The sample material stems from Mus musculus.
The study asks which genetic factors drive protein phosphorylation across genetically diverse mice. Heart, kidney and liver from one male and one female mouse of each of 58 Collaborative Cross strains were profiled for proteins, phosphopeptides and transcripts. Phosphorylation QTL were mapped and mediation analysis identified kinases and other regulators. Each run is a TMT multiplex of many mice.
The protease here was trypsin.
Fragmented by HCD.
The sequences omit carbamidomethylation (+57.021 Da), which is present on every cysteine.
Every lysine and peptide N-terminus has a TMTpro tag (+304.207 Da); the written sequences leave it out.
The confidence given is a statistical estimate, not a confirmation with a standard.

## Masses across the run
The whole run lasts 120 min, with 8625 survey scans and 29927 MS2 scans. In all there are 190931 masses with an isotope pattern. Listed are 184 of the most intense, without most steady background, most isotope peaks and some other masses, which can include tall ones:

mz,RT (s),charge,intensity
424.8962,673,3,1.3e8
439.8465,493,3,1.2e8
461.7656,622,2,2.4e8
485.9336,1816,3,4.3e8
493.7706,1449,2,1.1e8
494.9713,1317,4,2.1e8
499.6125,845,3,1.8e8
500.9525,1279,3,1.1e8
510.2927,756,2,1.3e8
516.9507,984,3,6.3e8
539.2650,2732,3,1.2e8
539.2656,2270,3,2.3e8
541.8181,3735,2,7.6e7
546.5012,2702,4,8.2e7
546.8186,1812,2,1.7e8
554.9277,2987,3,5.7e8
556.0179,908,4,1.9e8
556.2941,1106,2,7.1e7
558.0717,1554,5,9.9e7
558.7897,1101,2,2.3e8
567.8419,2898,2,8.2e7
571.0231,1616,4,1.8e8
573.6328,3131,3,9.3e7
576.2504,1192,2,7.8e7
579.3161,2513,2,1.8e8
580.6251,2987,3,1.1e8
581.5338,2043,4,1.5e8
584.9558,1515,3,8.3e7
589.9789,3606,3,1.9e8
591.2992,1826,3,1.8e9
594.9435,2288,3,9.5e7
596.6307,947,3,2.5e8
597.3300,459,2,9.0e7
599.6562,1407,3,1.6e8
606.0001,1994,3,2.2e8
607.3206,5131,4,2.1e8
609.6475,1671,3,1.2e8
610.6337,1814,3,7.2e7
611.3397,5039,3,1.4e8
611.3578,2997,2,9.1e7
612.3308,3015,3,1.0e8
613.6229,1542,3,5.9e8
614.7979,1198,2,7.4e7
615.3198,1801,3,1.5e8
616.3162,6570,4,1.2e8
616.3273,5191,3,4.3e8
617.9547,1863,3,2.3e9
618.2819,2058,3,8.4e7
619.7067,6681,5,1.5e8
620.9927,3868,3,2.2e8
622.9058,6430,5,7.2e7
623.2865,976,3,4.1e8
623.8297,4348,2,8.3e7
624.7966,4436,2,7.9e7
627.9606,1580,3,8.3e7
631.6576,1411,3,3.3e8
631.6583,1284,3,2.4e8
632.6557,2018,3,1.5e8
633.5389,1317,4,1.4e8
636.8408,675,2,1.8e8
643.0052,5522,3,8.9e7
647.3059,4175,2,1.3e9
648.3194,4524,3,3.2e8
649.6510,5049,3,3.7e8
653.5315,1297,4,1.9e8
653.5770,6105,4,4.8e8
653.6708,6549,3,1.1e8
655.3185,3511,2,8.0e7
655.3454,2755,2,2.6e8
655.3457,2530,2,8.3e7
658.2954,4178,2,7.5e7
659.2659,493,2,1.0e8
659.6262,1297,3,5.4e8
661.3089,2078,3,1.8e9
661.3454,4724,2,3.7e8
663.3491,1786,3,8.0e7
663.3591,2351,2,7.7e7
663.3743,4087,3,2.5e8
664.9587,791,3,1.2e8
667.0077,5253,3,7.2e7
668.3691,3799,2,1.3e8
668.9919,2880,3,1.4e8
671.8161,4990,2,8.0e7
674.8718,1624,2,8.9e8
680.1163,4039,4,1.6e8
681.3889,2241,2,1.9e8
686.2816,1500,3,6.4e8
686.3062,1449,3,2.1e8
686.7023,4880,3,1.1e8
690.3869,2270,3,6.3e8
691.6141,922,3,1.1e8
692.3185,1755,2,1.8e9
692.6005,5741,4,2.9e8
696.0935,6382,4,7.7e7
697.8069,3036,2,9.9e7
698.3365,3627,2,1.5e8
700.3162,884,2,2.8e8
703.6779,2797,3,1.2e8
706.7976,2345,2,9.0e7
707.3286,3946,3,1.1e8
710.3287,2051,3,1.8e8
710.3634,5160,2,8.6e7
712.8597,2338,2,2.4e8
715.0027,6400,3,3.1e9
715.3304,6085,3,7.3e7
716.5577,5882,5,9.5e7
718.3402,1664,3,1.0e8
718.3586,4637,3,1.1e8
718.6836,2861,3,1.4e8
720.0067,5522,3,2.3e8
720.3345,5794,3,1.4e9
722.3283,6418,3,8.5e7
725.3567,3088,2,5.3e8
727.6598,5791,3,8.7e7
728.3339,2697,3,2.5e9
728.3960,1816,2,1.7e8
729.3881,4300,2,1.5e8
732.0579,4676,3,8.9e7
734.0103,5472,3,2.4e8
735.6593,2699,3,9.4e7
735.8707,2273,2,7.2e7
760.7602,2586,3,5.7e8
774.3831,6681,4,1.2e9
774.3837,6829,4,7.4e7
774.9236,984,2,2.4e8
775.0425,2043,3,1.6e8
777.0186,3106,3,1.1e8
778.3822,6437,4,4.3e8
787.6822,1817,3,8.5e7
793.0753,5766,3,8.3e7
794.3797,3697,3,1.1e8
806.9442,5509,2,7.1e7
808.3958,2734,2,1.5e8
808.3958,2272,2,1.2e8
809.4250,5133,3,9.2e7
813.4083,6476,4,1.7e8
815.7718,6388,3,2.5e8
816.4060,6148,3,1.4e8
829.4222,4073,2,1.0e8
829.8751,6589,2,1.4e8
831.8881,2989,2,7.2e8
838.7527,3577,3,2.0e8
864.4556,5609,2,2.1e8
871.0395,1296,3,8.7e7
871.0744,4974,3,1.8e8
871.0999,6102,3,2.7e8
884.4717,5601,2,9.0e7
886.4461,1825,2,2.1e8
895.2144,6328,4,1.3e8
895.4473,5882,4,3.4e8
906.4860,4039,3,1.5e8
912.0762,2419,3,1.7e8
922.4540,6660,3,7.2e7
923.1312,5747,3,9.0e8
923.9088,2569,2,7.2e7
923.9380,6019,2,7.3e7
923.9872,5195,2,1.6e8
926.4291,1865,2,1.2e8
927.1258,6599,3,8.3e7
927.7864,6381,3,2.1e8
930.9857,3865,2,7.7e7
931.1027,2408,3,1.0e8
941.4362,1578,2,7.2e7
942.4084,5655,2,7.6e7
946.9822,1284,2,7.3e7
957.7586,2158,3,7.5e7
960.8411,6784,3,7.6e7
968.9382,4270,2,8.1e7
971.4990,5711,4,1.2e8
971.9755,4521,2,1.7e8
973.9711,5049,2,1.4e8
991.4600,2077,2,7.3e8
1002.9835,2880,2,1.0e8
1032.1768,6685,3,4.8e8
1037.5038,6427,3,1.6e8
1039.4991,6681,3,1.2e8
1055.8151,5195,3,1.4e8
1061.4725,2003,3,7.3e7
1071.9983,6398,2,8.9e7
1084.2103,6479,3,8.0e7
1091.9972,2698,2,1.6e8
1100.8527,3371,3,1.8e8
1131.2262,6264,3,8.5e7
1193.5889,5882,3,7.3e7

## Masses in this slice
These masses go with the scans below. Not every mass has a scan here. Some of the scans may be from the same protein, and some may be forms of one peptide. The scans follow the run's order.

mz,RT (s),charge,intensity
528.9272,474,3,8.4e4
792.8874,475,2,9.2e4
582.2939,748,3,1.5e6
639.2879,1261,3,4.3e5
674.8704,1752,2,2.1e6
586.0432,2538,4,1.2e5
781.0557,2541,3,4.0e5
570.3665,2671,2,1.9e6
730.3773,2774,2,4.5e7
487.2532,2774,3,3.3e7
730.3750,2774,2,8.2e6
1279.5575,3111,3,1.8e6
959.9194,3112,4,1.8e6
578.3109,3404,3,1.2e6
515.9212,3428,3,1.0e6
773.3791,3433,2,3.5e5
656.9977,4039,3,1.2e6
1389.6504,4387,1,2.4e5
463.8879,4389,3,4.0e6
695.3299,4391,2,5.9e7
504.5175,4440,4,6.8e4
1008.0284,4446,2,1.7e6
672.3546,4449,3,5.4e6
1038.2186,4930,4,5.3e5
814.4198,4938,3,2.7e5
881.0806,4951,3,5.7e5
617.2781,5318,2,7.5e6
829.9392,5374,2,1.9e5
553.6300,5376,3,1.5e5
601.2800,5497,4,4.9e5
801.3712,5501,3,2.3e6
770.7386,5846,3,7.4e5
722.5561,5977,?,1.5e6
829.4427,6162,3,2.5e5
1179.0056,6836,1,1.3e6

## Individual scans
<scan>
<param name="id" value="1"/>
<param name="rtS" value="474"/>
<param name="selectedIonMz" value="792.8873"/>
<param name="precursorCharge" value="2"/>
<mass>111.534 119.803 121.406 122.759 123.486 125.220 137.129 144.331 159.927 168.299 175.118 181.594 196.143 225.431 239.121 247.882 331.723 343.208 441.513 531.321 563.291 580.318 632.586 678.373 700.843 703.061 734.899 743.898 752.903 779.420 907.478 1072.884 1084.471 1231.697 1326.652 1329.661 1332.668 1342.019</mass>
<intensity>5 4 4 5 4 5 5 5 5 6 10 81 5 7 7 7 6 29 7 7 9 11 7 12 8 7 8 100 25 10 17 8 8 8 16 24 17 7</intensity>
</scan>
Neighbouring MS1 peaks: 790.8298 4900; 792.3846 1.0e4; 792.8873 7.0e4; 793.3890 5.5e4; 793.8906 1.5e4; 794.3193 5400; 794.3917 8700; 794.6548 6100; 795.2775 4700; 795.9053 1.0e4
Possible sequences:
  SQSATQPAS(+79.97)PAR, 90%
From: Alpha-ketoglutarate-dependent dioxygenase alkB homolog 3 (Alkbh3, Q8K1E6)
Assignments: y1 175.118, y3 343.208, y6-98 580.318, b4 678.373, parent-98(2+) 743.898, b5 779.420, b6 907.478

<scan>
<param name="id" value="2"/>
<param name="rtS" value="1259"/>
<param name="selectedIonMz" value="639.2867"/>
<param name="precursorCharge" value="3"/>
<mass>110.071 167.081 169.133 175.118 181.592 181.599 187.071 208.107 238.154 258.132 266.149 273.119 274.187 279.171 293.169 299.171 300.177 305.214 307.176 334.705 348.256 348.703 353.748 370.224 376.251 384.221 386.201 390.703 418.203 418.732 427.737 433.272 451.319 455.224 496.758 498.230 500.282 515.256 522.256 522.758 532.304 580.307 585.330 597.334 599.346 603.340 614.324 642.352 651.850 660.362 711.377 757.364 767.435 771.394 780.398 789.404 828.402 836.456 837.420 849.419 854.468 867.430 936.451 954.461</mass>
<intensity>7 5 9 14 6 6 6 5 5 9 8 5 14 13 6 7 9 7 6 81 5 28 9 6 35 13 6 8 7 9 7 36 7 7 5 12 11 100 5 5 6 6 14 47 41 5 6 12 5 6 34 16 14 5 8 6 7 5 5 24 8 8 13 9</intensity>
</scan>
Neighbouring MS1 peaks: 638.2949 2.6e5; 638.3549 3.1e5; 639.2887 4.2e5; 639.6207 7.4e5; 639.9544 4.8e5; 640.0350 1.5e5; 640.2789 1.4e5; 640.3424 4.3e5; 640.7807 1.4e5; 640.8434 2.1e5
Possible sequences:
  ASS(+79.97)AGESNACPPEVR, 70%
  AS(+79.97)SAGESNACPPEVR, 25%
Same sequence; the site is what is uncertain.
From: Pleckstrin homology domain containing, family G (with RhoGef domain) member 1 (Plekhg1, A0A5F8MPP0)
Assignments (best match): y1 175.118, SNA internal 273.119, y2 274.187, y5(2+) 299.171, whole tag 305.214, a1 348.256, b1 376.251, y3-17 386.201, y4 500.282, b3-98 532.304, y5-17 580.307, y5 597.334, b4-98 603.340, b5-98 660.362, y6 757.364, b6-98 789.404, y7 828.402

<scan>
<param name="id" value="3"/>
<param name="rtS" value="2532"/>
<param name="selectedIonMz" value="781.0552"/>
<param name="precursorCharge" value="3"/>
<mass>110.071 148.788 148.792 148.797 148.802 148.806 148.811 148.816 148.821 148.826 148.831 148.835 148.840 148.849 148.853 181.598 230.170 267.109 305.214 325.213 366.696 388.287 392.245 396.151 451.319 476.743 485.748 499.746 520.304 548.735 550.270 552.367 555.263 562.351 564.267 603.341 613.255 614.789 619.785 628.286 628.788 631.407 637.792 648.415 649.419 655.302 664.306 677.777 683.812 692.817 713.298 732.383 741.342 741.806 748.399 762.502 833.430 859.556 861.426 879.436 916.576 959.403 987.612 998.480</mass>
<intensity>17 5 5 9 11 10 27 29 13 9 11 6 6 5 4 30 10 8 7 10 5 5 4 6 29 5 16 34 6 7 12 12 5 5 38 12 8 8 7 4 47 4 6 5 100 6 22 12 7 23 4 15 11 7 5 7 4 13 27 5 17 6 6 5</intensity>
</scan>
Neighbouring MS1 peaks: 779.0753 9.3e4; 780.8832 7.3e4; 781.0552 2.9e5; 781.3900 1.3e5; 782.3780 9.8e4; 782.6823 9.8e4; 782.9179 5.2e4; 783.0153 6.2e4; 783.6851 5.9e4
Possible sequences:
  SQT(+79.97)EEHEEAGPLPTK, 98%
From: Transmembrane protein 59 (Tmem59, Q9QY73)
Assignments: immonium H 110.071, EH internal 267.109, whole tag 305.214, y3(2+) 325.213, b1 392.245, EEH internal 396.151, y1 451.319, b6-98(2+) 499.746, b2 520.304, b6(2+) 548.735, y2 552.367, b7-98(2+) 564.267, b3-98 603.341, b7(2+) 613.255, b8-98(2+) 628.788, y3-18 631.407, y3 649.419, b9-98(2+) 664.306, b8(2+) 677.777, b10-98(2+) 692.817, b9(2+) 713.298, b4-98 732.383, b11-98(2+) 741.342, b10(2+) 741.806, parent-98(3+) 748.399, y4 762.502, y5 859.556, b5-98 861.426, y6 916.576, b5 959.403, y7 987.612, b6-98 998.480

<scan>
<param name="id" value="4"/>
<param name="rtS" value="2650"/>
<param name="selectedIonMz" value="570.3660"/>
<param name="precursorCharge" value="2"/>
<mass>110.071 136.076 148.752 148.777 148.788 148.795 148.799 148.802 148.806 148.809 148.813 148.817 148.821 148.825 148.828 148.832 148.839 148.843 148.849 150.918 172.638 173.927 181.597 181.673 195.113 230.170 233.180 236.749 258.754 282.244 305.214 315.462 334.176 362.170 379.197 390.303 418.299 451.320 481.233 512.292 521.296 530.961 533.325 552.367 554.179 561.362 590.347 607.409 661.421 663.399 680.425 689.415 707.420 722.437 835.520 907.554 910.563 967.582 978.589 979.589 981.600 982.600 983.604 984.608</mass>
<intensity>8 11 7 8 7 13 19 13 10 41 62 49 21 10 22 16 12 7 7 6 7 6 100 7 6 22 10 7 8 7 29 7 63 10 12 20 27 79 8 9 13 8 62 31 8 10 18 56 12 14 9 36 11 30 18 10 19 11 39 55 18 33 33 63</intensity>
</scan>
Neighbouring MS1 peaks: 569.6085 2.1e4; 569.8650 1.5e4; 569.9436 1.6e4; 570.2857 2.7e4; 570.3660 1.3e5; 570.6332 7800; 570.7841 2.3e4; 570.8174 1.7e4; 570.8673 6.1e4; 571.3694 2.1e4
Possible sequences: unknown

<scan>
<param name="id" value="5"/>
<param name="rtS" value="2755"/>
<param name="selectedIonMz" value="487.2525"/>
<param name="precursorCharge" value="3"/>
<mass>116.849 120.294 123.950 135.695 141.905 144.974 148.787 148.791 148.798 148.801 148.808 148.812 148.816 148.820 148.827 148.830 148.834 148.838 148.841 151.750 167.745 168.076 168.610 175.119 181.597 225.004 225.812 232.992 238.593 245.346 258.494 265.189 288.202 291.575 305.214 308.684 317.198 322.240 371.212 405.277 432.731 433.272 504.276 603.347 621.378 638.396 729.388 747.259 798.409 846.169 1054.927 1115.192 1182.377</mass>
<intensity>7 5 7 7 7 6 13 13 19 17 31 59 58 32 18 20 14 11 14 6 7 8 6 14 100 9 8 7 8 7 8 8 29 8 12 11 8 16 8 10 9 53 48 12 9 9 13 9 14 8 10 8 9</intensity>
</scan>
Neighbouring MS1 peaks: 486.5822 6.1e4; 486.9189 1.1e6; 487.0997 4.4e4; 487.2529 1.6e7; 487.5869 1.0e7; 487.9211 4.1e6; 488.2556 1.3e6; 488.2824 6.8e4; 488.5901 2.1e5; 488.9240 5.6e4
Possible sequences:
  QLSS(+79.97)GVSEIR, 90%
  QLS(+79.97)SGVSEIR, 10%
Same sequence; the site is what is uncertain.
From: Heat shock protein beta-1 (Hspb1, P14602)
Assignments (best match): y1 175.119, y2 288.202, whole tag 305.214, a1 405.277, b1 433.272, y4 504.276, y5 603.347, y7-98 729.388

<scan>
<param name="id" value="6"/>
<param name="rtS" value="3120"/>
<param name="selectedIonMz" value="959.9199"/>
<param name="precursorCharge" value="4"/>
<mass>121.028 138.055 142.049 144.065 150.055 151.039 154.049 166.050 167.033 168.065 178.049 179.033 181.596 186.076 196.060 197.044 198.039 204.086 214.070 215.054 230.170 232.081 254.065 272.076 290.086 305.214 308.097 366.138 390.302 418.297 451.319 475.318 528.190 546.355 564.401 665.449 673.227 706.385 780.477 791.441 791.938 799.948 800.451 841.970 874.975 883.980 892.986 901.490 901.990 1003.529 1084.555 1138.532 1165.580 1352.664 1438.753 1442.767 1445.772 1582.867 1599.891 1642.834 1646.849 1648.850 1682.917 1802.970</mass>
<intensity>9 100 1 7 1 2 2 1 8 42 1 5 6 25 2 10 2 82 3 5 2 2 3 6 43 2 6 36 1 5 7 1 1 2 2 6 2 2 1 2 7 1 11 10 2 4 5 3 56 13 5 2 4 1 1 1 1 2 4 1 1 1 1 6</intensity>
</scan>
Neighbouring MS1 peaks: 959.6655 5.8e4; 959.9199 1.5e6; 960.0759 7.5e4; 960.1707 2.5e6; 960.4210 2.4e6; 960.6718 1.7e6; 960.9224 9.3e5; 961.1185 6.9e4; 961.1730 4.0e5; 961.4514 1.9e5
Possible sequences:
  LGACN(+2236.76)DTLK, 90%
From: Antithrombin-III (Serpinc1, P32261)
Assignments: HexNAc fragment 138.055, HexNAc fragment 144.065, HexNAc-2H2O 168.065, HexNAc-H2O 186.076, HexNAc 204.086, NeuGc-H2O 290.086, whole tag 305.214, NeuGc 308.097, HexHexNAc 366.138, a1 390.302, b1 418.297, y1 451.319, b2 475.318, Hex2HexNAc 528.190, b3 546.355, y2 564.401, y3 665.449, b4 706.385, y4 780.477, Y0(2+) 800.451, Y1(2+) 901.990, Y2(2+) 1003.529, Y3(2+) 1084.555, y8-17 1165.580, Y0 1599.891, Y1 1802.970

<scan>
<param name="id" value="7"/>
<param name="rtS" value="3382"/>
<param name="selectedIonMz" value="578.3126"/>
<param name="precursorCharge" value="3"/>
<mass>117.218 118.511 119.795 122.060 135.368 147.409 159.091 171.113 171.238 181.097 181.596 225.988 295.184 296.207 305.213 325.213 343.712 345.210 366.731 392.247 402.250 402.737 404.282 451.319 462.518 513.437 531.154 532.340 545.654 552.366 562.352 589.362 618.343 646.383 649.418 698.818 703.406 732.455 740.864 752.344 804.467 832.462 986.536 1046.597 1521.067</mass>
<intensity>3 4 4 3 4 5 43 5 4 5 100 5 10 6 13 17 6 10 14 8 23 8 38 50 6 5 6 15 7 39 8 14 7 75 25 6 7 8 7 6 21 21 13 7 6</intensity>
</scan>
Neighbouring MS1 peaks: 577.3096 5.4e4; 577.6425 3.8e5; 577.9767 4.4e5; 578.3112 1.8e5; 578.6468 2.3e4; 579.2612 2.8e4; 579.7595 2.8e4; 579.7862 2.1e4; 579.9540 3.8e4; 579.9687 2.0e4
Possible sequences:
  VQGGWAT(+79.97)PTK, 99%
From: Alpha-ketoglutarate-dependent dioxygenase alkB homolog 3 (Alkbh3, Q8K1E6)
Assignments: immonium W 159.091, whole tag 305.213, y3(2+) 325.213, y4-98(2+) 366.731, y5-98(2+) 402.250, b1 404.282, y1 451.319, b2 532.340, parent-98(3+) 545.654, y2 552.366, b3 589.362, b4 646.383, y3 649.418, y4-98 732.455, a5 804.467, b5 832.462, b7-98 986.536, y7-98 1046.597

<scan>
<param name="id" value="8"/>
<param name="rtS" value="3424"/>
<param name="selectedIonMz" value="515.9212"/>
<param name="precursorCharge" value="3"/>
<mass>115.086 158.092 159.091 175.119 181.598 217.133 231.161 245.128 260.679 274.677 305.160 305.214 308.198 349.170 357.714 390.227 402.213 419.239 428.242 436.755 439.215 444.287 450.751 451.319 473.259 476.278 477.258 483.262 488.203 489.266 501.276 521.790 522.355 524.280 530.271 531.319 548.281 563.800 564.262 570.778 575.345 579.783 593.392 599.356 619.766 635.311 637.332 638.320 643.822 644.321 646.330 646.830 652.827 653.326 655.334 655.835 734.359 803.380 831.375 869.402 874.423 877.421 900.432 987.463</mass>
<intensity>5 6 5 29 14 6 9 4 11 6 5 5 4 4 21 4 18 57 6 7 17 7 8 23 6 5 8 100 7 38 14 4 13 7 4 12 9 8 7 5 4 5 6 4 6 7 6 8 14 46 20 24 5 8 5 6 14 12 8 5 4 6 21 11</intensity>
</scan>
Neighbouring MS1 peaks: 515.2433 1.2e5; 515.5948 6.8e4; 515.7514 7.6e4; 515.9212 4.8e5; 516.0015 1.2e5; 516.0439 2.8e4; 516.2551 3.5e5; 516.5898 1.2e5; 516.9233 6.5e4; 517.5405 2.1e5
Possible sequences:
  RSPS(+79.97)WEPFR, 99%
From: Heat shock protein beta-1 (Hspb1, P14602)
Assignments: y1-17 158.092, immonium W 159.091, y1 175.119, PF-28 internal 217.133, b1(2+) 231.161, PF internal 245.128, b2(2+) 274.677, y2-17 305.160, whole tag 305.214, b4-98(2+) 357.714, y3-17 402.213, y3 419.239, b5-98(2+) 450.751, parent-98(3+) 483.262, y4-18 530.271, b2-17 531.319, y4 548.281, b7-98(2+) 563.800, b6(2+) 564.262, b8-98(2+) 637.332, y5 734.359, y6-98 803.380, y7-98 900.432, y8-98 987.463

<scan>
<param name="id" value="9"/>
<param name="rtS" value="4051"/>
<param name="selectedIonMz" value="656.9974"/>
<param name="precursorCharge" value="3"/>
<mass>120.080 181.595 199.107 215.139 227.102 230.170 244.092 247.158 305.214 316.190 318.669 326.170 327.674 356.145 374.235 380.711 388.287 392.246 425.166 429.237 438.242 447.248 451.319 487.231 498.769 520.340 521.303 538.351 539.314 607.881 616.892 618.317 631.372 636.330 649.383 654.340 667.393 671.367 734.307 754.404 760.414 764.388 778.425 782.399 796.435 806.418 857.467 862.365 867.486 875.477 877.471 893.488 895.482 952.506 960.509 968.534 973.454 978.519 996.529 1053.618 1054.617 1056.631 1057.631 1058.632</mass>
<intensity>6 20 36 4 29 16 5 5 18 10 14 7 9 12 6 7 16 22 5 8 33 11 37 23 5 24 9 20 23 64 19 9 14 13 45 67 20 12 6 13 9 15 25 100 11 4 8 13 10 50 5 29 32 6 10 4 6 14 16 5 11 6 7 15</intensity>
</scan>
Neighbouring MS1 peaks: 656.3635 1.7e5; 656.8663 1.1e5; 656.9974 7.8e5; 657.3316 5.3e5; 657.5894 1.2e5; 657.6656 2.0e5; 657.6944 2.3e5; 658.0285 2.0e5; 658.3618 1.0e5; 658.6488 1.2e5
Possible sequences:
  SFDQLTPEES(+79.97)K, 95%
From: Calumenin (Calu, O35887)
Assignments: immonium F 120.080, TP internal 199.107, LT internal 215.139, PE internal 227.102, DQ internal 244.092, whole tag 305.214, PEE internal 356.145, b1 392.246, y5-98(2+) 438.242, y1 451.319, y5(2+) 487.231, y2-98 520.340, b2-18 521.303, b2 539.314, y2 618.317, b3-18 636.330, y3-98 649.383, b3 654.340, a4 754.404, b4-18 764.388, y4-98 778.425, b4 782.399, a5 867.486, y5-98 875.477, b5-18 877.471, b5 895.482, a6 968.534, y5 973.454, b6-18 978.519, b6 996.529

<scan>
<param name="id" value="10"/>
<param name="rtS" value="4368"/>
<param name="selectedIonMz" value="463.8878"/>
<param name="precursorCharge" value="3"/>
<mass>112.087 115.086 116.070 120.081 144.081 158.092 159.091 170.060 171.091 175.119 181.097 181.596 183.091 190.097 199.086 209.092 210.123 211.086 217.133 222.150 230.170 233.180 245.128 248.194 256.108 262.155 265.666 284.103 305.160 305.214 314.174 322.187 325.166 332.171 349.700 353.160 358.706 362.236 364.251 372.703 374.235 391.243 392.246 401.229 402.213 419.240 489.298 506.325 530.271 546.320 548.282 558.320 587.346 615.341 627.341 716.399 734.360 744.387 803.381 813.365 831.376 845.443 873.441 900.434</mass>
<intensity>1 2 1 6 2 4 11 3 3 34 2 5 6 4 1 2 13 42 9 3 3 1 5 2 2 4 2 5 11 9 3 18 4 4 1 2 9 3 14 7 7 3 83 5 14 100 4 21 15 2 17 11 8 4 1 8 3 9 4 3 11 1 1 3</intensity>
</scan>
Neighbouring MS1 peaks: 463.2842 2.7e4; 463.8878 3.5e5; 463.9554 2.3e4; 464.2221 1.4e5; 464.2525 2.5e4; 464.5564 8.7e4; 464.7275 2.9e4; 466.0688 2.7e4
Compared with scan 8, the neutral mass is about 156.10 Da lighter. The peaks in common include that scan's y1, y3, y4 and y5.
Possible sequences:
  SPS(+79.97)WEPFR, 99%
From: Heat shock protein beta-1 (Hspb1, P14602)
Assignments: immonium R-17 112.087, immonium F 120.081, y1-17 158.092, immonium W 159.091, y1 175.119, y3(2+) 210.123, PF-28 internal 217.133, PF internal 245.128, y2-17 305.160, whole tag 305.214, y2 322.187, a1 364.251, b1 392.246, y3-18 401.229, y3-17 402.213, y3 419.240, b2 489.298, y4-18 530.271, y4 548.282, b3-98 558.320, y5 734.360, y6-98 803.381, b5-98 873.441, y7-98 900.434

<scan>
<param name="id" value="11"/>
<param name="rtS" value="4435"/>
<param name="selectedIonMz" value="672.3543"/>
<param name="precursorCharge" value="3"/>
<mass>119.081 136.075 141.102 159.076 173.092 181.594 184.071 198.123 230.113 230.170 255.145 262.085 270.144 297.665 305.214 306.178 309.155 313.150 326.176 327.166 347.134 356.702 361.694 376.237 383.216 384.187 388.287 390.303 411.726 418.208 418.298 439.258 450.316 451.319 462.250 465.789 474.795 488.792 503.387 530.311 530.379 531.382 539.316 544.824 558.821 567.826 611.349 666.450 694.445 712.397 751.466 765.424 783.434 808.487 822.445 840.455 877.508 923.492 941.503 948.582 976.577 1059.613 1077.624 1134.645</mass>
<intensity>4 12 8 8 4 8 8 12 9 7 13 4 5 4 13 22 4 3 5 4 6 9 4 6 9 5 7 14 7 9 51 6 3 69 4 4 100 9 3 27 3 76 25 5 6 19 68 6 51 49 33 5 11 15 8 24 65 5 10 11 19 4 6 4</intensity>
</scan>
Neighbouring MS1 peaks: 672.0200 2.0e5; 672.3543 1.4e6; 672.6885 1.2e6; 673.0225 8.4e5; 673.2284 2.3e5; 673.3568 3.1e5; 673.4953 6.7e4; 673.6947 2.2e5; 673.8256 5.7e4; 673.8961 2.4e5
Possible sequences:
  IIYGGS(+79.97)VTGATCK, 99%
From: Triosephosphate isomerase (Tpi1, P17751)
Assignments: immonium Y 136.075, TG internal 159.076, AT internal 173.092, TGA internal 230.113, TC internal 262.085, y2-17(2+) 297.665, whole tag 305.214, y2(2+) 306.178, y3(2+) 356.702, y4-18(2+) 383.216, a1 390.303, y5-18(2+) 411.726, b1 418.298, y1 451.319, y6-18(2+) 462.250, a2 503.387, b2 531.382, y2 611.349, a3 666.450, b3 694.445, y3 712.397, b4 751.466, y4-18 765.424, y4 783.434, b5 808.487, y5-18 822.445, y5 840.455, b6-98 877.508, y6-18 923.492, y6 941.503, b7-98 976.577, b8-98 1077.624, b9-98 1134.645

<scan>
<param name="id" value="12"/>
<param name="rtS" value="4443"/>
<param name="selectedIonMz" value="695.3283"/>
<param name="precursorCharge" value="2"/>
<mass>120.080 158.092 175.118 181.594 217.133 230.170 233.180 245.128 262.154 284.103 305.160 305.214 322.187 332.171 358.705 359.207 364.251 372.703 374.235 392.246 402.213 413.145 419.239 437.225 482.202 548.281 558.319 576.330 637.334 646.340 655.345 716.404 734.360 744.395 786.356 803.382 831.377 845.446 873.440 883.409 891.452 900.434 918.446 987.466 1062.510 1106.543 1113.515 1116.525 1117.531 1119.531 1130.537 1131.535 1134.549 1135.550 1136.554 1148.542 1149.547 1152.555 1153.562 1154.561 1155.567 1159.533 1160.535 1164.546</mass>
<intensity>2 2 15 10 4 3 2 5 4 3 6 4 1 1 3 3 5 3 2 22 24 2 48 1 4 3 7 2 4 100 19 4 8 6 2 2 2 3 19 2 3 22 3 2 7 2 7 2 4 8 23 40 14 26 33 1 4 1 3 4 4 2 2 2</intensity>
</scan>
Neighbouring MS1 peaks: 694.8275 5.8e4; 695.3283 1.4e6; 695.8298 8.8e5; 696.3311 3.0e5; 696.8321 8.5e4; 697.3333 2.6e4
Same neutral mass as scan 10, in a different charge state. The peaks in common include scan 10's b1, y1, y2, y3, y4 and y5.
Possible sequences:
  SPS(+79.97)WEPFR, 90%
  S(+79.97)PSWEPFR, 5%
Same sequence; the site is what is uncertain.
From: Heat shock protein beta-1 (Hspb1, P14602)
Assignments (best match): immonium F 120.080, y1-17 158.092, y1 175.118, PF-28 internal 217.133, PF internal 245.128, y2-17 305.160, whole tag 305.214, y2 322.187, a1 364.251, b1 392.246, y3-17 402.213, y3 419.239, y4 548.281, b3-98 558.319, parent-98(2+) 646.340, y5 734.360, b4-98 744.395, y6-98 803.382, b5-98 873.440, y7-98 900.434

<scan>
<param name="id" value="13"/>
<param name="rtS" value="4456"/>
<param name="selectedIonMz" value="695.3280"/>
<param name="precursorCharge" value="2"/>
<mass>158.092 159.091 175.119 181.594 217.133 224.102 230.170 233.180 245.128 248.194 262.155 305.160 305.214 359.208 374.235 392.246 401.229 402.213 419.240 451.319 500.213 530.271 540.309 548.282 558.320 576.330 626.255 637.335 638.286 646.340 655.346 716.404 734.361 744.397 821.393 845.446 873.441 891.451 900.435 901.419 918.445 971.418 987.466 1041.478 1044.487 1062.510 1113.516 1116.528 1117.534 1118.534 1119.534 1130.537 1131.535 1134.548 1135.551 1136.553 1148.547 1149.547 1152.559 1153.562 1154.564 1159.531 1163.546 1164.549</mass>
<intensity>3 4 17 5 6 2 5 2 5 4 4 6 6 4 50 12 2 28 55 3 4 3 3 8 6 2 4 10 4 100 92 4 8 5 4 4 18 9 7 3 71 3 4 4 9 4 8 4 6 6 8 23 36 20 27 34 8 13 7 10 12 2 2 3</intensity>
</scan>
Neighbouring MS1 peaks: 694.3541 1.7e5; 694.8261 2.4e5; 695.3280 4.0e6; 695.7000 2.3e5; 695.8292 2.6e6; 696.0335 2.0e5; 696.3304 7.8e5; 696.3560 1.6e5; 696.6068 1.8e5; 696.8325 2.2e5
Same neutral mass as scan 10, at another charge. A modification may sit on another residue here, which would move the fragments between the two sites. Shared peaks include scan 10's y1, y3, y4 and y5.
Possible sequences:
  S(+79.97)PSWEPFR, 99%
From: Heat shock protein beta-1 (Hspb1, P14602)
Assignments: y1-17 158.092, immonium W 159.091, y1 175.119, PF-28 internal 217.133, PF internal 245.128, y2-17 305.160, whole tag 305.214, y3-18 401.229, y3-17 402.213, y3 419.240, PSWE internal 500.213, y4-18 530.271, y4 548.282, b3-98 558.320, b3-18 638.286, parent-98(2+) 646.340, y5 734.361, b4-98 744.397, y6 821.393, b5-98 873.441, y7-18 900.435, y7-17 901.419, y7 918.445, b5 971.418

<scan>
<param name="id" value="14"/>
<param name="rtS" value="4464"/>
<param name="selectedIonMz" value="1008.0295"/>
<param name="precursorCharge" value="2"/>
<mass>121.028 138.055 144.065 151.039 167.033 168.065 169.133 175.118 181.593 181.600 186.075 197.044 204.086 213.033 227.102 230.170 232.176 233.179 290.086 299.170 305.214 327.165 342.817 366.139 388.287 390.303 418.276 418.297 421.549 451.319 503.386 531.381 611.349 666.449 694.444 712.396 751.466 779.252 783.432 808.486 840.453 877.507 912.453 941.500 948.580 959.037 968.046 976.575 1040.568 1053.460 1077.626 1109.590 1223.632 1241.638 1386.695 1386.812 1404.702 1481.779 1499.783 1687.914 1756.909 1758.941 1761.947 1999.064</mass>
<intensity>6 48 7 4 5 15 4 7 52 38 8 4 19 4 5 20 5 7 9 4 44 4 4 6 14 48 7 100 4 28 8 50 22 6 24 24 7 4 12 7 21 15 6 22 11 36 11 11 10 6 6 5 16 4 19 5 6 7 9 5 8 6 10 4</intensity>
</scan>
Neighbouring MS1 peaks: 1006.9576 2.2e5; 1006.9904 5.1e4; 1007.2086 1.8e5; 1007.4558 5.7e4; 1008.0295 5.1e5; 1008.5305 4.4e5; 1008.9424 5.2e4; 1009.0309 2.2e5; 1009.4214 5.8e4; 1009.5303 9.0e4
Same neutral mass as scan 11, at another charge and at about the same time. Shared peaks include that scan's b4, b5, y1, y2, y3, y4, y5 and y6.
Possible sequences:
  IIYGGS(+79.97)VTGATCK, 99%
From: Triosephosphate isomerase (Tpi1, P17751)
Assignments: whole tag 305.214, a1 390.303, b1 418.297, y1 451.319, a2 503.386, b2 531.381, y2 611.349, a3 666.449, b3 694.444, y3 712.396, b4 751.466, y4 783.432, b5 808.486, y5 840.453, b6-98 877.507, y6 941.500, parent-98(2+) 959.037, b7-98 976.575, y7 1040.568, b8-98 1077.626, y8-98 1109.590, y10-98 1223.632, b11-18 1386.695, b11 1404.702, y12-98 1499.783

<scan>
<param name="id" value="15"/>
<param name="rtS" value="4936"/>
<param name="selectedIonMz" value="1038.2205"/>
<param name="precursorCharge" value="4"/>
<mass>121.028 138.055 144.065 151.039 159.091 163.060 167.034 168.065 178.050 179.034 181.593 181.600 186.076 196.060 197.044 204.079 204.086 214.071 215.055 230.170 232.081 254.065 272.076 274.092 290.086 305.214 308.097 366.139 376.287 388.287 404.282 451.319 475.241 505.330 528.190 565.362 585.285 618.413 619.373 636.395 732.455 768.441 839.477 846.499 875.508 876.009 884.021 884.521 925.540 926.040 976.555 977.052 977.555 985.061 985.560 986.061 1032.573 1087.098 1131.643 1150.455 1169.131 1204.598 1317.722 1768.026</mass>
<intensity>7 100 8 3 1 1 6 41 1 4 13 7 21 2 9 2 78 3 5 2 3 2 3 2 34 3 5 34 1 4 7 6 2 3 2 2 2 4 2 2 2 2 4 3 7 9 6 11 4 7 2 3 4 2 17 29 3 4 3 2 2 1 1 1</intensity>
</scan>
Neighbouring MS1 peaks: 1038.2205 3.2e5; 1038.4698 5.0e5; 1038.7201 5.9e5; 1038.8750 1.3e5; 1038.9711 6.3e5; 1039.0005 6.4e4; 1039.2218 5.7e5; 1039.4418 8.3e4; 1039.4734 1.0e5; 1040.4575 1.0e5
Possible sequences:
  VTINNWVANK with an N-glycan of about 2383 Da, composition not settled, 90%
From: Antithrombin-III (Serpinc1, P32261)
Assignments: HexNAc fragment 138.055, HexNAc fragment 144.065, immonium W 159.091, HexNAc-2H2O 168.065, HexNAc-H2O 186.076, HexNAc 204.086, NeuGc-H2O 290.086, whole tag 305.214, NeuGc 308.097, HexHexNAc 366.139, a1 376.287, b1 404.282, y1 451.319, b2 505.330, Hex2HexNAc 528.190, y2 565.362, b3 618.413, y3-17 619.373, y3 636.395, b4 732.455, b5 846.499, Y0(2+) 884.021, Y0(2+)+i 884.521, Y1(2+) 985.560, Y1(2+)+i 986.061, b6 1032.573, Y2(2+) 1087.098, b7 1131.643

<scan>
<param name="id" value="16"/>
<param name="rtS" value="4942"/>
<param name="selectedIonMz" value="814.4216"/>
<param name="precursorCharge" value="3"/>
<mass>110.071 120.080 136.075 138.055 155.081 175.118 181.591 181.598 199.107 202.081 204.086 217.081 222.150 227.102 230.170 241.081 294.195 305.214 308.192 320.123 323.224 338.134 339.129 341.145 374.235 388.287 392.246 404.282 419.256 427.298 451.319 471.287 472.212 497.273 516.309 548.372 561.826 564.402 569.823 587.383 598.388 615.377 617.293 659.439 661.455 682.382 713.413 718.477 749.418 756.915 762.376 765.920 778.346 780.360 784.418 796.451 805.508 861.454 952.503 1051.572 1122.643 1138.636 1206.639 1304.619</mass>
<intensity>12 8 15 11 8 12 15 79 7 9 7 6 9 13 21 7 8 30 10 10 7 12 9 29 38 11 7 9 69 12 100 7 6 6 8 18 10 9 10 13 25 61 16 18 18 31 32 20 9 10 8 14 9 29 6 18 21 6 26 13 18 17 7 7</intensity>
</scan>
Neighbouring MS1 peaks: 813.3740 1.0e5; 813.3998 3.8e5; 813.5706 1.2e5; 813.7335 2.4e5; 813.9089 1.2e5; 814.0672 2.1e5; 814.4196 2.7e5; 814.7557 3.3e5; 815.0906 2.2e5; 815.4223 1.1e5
Possible sequences: unassigned

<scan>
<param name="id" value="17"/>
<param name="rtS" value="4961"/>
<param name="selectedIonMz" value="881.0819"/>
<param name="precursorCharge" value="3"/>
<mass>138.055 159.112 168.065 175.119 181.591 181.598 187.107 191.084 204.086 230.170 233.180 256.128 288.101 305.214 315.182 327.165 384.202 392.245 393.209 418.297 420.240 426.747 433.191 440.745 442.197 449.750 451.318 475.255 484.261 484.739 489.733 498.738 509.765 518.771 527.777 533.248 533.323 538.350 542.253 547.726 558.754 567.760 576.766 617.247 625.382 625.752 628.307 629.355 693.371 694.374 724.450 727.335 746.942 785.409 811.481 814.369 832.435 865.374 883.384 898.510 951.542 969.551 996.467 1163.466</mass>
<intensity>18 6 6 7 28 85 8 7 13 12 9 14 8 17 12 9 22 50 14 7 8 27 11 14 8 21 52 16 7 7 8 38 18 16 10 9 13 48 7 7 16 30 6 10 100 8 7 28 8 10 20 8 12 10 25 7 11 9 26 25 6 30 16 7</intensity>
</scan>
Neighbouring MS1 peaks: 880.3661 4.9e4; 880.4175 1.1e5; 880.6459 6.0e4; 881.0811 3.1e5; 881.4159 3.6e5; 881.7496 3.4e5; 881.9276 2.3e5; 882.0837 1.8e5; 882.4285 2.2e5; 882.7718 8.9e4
Possible sequences: unidentified

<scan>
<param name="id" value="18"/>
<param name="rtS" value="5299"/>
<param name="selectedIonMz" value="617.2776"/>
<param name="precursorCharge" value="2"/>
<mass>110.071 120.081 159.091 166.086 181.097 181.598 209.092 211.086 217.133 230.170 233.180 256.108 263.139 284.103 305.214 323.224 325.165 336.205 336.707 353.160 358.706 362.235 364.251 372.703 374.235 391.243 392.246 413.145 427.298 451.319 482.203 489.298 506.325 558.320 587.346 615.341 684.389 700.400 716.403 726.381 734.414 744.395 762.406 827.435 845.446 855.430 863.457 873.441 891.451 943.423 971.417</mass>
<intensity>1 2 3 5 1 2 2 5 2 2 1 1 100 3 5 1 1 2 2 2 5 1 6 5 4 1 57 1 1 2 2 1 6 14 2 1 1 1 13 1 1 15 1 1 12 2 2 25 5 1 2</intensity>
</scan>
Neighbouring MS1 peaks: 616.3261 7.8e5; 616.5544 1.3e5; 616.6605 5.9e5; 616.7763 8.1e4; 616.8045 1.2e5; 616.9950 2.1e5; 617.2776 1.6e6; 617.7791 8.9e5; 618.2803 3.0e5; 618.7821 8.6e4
Against scan 10, this peptide measures about 156.10 Da lighter. Shared peaks include scan 10's b1 and b2. Moved by the same mass: scan 10's y2 to 166.086 (y1 here), y3 to 263.139 (y2 here).
Possible sequences:
  SPS(+79.97)WEPF, 99%
From: Heat shock protein beta-1 (Hspb1, P14602)
Assignments: immonium F 120.081, immonium W 159.091, y1 166.086, y2 263.139, whole tag 305.214, a1 364.251, b1 392.246, b2 489.298, b3-98 558.320, b4-98 744.395, b5-98 873.441, a5 943.423, b5 971.417

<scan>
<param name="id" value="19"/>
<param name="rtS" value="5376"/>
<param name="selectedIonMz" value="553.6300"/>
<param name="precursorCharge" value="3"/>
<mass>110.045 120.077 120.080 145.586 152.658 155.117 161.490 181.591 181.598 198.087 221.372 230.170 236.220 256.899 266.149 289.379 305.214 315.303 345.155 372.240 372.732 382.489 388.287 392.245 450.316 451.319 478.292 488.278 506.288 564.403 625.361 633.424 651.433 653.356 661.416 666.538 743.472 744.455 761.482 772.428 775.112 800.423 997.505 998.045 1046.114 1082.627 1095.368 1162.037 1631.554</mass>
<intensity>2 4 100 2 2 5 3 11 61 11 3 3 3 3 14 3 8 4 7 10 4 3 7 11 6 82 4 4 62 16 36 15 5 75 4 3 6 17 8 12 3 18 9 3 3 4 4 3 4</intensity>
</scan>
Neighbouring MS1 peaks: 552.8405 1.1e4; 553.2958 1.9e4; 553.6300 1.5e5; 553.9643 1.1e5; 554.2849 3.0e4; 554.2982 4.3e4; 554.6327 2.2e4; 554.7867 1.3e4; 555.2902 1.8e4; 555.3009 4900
Possible sequences:
  SNFFQS(+79.97)LK, 99%
From: Phosphoinositide-interacting protein (Pirt, Q8BFY0)
Assignments: immonium F 120.080, whole tag 305.214, b1 392.245, y1 451.319, a2 478.292, b2-18 488.278, b2 506.288, y2 564.403, a3 625.361, y3-98 633.424, b3 653.356, y4-98 761.482, a4 772.428, b4 800.423, b6-98 997.505

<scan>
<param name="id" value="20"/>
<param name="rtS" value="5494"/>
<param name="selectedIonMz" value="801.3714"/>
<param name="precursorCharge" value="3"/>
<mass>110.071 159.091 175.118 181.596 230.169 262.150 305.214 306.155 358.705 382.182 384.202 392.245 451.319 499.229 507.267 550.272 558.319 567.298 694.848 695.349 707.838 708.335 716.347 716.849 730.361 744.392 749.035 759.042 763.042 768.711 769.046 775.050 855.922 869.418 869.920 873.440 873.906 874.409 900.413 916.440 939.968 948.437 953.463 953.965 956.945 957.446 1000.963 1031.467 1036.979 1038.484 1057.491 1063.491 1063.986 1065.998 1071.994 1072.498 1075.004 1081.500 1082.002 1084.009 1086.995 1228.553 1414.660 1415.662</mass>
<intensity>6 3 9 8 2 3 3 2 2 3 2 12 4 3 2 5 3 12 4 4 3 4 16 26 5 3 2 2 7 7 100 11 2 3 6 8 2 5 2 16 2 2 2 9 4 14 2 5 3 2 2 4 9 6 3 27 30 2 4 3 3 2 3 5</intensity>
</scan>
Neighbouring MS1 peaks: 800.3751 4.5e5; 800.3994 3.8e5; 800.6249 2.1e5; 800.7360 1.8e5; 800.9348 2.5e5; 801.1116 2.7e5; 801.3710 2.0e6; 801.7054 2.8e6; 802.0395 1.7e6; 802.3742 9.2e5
Relative to scan 10, the neutral mass is about 1012.45 Da heavier. The peaks in common include that scan's b1 and y1. Shifted by that mass, divided by the ion's charge: scan 10's y3(2+) to 716.347 (y11(2+) here).
Possible sequences:
  SPS(+79.97)WEPFRDWYPAHSR, 98%
From: Heat shock protein beta-1 (Hspb1, P14602)
Assignments: immonium H 110.071, immonium W 159.091, y1 175.118, y2 262.150, whole tag 305.214, PAH internal 306.155, y3-17 382.182, b1 392.245, y5-17 550.272, b3-98 558.319, y5 567.298, b9-98(2+) 694.848, b9-98(2+)+i 695.349, y11-17(2+) 707.838, y11-17(2+)+i 708.335, y11(2+) 716.347, y11(2+)+i 716.849, y6 730.361, b4-98 744.392, parent-98(3+) 768.711, b11-98(2+) 869.418, b5-98 873.440, y13(2+) 873.906, y7 916.440, b13-98(2+) 953.463, y15-98(2+) 956.945, y8 1031.467, y11-17 1414.660, y11-17+i 1415.662

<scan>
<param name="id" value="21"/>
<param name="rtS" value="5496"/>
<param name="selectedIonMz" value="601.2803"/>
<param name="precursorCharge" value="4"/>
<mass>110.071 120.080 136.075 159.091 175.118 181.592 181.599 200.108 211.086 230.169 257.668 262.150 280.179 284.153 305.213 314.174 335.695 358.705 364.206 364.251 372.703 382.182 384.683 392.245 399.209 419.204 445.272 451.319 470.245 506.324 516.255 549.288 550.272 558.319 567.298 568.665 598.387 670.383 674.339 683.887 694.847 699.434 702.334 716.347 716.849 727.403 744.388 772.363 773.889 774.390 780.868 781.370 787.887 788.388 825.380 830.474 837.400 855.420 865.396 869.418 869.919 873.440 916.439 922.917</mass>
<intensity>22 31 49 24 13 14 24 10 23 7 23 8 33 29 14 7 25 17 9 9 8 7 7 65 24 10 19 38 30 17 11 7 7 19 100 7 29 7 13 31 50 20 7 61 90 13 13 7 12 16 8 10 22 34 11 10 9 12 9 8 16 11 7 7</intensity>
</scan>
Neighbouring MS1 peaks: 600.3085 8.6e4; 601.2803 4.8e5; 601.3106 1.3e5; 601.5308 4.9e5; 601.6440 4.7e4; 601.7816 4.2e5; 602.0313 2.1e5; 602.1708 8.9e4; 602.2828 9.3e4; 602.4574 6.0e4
The same neutral mass as scan 20, at another charge and at about the same time. The peaks in common include scan 20's b1, y1, y2, y5, y7 and y11(2+).
Possible sequences:
  SPS(+79.97)WEPFRDWYPAHSR, 90%
  S(+79.97)PSWEPFRDWYPAHSR, 5%
Same sequence; the site is what is uncertain.
From: Heat shock protein beta-1 (Hspb1, P14602)
Assignments (best match): immonium H 110.071, immonium F 120.080, immonium Y 136.075, immonium W 159.091, y1 175.118, y3(2+) 200.108, y2 262.150, y5(2+) 284.153, whole tag 305.213, a1 364.251, y3-17 382.182, b1 392.245, y3 399.209, FRD internal 419.204, y4 470.245, PFRD internal 516.255, y5-18 549.288, y5-17 550.272, b3-98 558.319, y5 567.298, b9-98(2+) 694.847, PFRDW internal 702.334, y11(2+) 716.347, y11(2+)+i 716.849, y12(2+) 780.868, y12(2+)+i 781.370, b10-98(2+) 787.887, b10-98(2+)+i 788.388, y13-17(2+) 865.396, b11-98(2+) 869.418, b11-98(2+)+i 869.919, b5-98 873.440, y7 916.439

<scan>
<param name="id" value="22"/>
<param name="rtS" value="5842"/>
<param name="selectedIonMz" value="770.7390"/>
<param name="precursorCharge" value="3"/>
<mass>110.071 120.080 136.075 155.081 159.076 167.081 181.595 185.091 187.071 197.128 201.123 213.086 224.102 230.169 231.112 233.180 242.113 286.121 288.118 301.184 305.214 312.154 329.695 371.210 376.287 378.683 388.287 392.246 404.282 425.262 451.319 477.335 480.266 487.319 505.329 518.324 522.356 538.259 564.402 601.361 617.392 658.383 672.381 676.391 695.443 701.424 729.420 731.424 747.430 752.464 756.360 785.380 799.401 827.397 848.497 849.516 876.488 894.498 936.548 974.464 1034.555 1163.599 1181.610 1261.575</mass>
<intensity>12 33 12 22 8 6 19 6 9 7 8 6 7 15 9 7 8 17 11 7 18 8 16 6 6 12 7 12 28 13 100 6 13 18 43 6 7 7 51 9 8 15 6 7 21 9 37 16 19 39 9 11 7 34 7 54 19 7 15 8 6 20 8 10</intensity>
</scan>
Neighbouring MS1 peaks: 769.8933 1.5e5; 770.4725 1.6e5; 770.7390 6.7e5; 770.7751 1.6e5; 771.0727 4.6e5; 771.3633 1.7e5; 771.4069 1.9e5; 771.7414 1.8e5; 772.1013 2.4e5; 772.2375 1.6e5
Possible sequences:
  VT(+79.97)NGAFTGEISPGMIK, 99%
From: Triosephosphate isomerase (Tpi1, P17751)
Assignments: immonium F 120.080, PG internal 155.081, TG internal 159.076, SP-18 internal 167.081, SP internal 185.091, GE internal 187.071, IS internal 201.123, SPG-18 internal 224.102, SPG internal 242.113, PGM internal 286.121, TGE internal 288.118, whole tag 305.214, a1 376.287, b1 404.282, y5(2+) 425.262, y1 451.319, b2-98 487.319, y2 564.402, b3-98 601.361, b4-98 658.383, y3 695.443, b5-98 729.420, y4 752.464, b4 756.360, a5 799.401, b5 827.397, y5 849.516, b6-98 876.488, y6 936.548, b6 974.464, b8-98 1034.555, b9-98 1163.599, b9 1261.575

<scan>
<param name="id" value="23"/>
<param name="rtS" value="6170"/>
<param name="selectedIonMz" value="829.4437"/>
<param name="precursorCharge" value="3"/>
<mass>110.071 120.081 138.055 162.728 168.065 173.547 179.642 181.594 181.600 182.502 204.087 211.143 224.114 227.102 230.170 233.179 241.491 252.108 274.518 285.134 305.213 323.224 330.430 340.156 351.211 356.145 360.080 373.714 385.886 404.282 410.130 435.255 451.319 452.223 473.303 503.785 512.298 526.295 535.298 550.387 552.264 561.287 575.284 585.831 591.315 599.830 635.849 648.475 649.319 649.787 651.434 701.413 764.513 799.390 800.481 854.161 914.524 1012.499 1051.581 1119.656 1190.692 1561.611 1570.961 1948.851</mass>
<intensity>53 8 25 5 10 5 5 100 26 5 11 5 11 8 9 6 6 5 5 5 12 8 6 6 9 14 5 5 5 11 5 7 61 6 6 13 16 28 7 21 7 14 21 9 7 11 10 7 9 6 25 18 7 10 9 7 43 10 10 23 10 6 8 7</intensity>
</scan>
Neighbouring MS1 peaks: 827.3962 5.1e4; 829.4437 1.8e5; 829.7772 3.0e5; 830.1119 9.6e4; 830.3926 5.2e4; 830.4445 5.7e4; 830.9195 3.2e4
Possible sequences:
  VS(+79.97)LDVNHFAPEELTVK, 99%
From: Heat shock protein beta-1 (Hspb1, P14602)
Assignments: immonium H 110.071, immonium F 120.081, NH-28 internal 224.114, PE internal 227.102, NH internal 252.108, HF internal 285.134, whole tag 305.213, PEE internal 356.145, b1 404.282, y1 451.319, b2-98 473.303, b7-98(2+) 526.295, y2 550.387, b7(2+) 575.284, b8-98(2+) 599.830, y3 651.434, b4-98 701.413, y4 764.513, b4 799.390, b5-98 800.481, b6-98 914.524, b6 1012.499, b7-98 1051.581, y7 1119.656, y8 1190.692

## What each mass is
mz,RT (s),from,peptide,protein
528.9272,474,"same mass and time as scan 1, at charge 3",SQSATQPAS(+79.97)PAR,Alkbh3
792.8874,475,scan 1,SQSATQPAS(+79.97)PAR,Alkbh3
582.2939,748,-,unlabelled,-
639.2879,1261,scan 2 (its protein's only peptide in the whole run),ASS(+79.97)AGESNACPPEVR (site uncertain),Plekhg1 (rests on one peptide)
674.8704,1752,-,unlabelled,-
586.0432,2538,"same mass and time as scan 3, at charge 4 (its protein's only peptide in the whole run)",SQT(+79.97)EEHEEAGPLPTK,Tmem59 (rests on one peptide)
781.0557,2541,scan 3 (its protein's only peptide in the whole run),SQT(+79.97)EEHEEAGPLPTK,Tmem59 (rests on one peptide)
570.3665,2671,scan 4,unlabelled,-
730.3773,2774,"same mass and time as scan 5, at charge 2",QLSS(+79.97)GVSEIR (site uncertain),Hspb1
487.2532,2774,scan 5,QLSS(+79.97)GVSEIR (site uncertain),Hspb1
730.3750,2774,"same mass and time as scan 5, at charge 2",QLSS(+79.97)GVSEIR (site uncertain),Hspb1
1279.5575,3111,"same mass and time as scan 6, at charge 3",LGACN(+2236.76)DTLK,Serpinc1
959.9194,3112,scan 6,LGACN(+2236.76)DTLK,Serpinc1
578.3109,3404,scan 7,VQGGWAT(+79.97)PTK,Alkbh3
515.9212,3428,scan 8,RSPS(+79.97)WEPFR,Hspb1
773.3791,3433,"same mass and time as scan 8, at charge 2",RSPS(+79.97)WEPFR,Hspb1
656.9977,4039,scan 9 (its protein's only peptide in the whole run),SFDQLTPEES(+79.97)K,Calu (rests on one peptide)
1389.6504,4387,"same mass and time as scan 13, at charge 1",S(+79.97)PSWEPFR,Hspb1
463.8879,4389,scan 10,SPS(+79.97)WEPFR,Hspb1
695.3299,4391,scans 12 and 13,S(+79.97)PSWEPFR,Hspb1
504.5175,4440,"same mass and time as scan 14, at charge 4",IIYGGS(+79.97)VTGATCK,Tpi1
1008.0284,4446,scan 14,IIYGGS(+79.97)VTGATCK,Tpi1
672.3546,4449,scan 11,IIYGGS(+79.97)VTGATCK,Tpi1
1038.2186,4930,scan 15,VTINNWVANK carrying about 2383 Da of N-glycan of unsettled composition,Serpinc1
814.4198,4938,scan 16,unlabelled,-
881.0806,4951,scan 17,unlabelled,-
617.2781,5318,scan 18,SPS(+79.97)WEPF,Hspb1
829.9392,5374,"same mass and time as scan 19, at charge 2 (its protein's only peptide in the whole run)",SNFFQS(+79.97)LK,Pirt (rests on one peptide)
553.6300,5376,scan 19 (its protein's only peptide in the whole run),SNFFQS(+79.97)LK,Pirt (rests on one peptide)
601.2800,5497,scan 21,SPS(+79.97)WEPFRDWYPAHSR (site uncertain),Hspb1
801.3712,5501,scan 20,SPS(+79.97)WEPFRDWYPAHSR,Hspb1
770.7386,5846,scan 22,VT(+79.97)NGAFTGEISPGMIK,Tpi1
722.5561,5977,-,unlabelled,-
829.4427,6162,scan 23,VS(+79.97)LDVNHFAPEELTVK,Hspb1
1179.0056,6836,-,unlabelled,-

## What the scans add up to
- Scans 1 and 7: 2 peptides of Alpha-ketoglutarate-dependent dioxygenase alkB homolog 3 (Alkbh3, Q8K1E6). These scans cover residues 10-31 of its 286 residues.
- Scans 5, 8, 10, 12, 13, 18, 20, 21 and 23: 6 peptides of Heat shock protein beta-1 (Hspb1, P14602). These scans cover residues 12-28, 84-93 and 101-116 of its 209 residues.
- Scans 6 and 15: 2 peptides of Antithrombin-III (Serpinc1, P32261). These scans cover residues 125-133 and 217-226 of its 465 residues.
- Scans 11, 14 and 22: 2 peptides of Triosephosphate isomerase (Tpi1, P17751). These scans cover residues 70-85 and 207-219 of its 249 residues.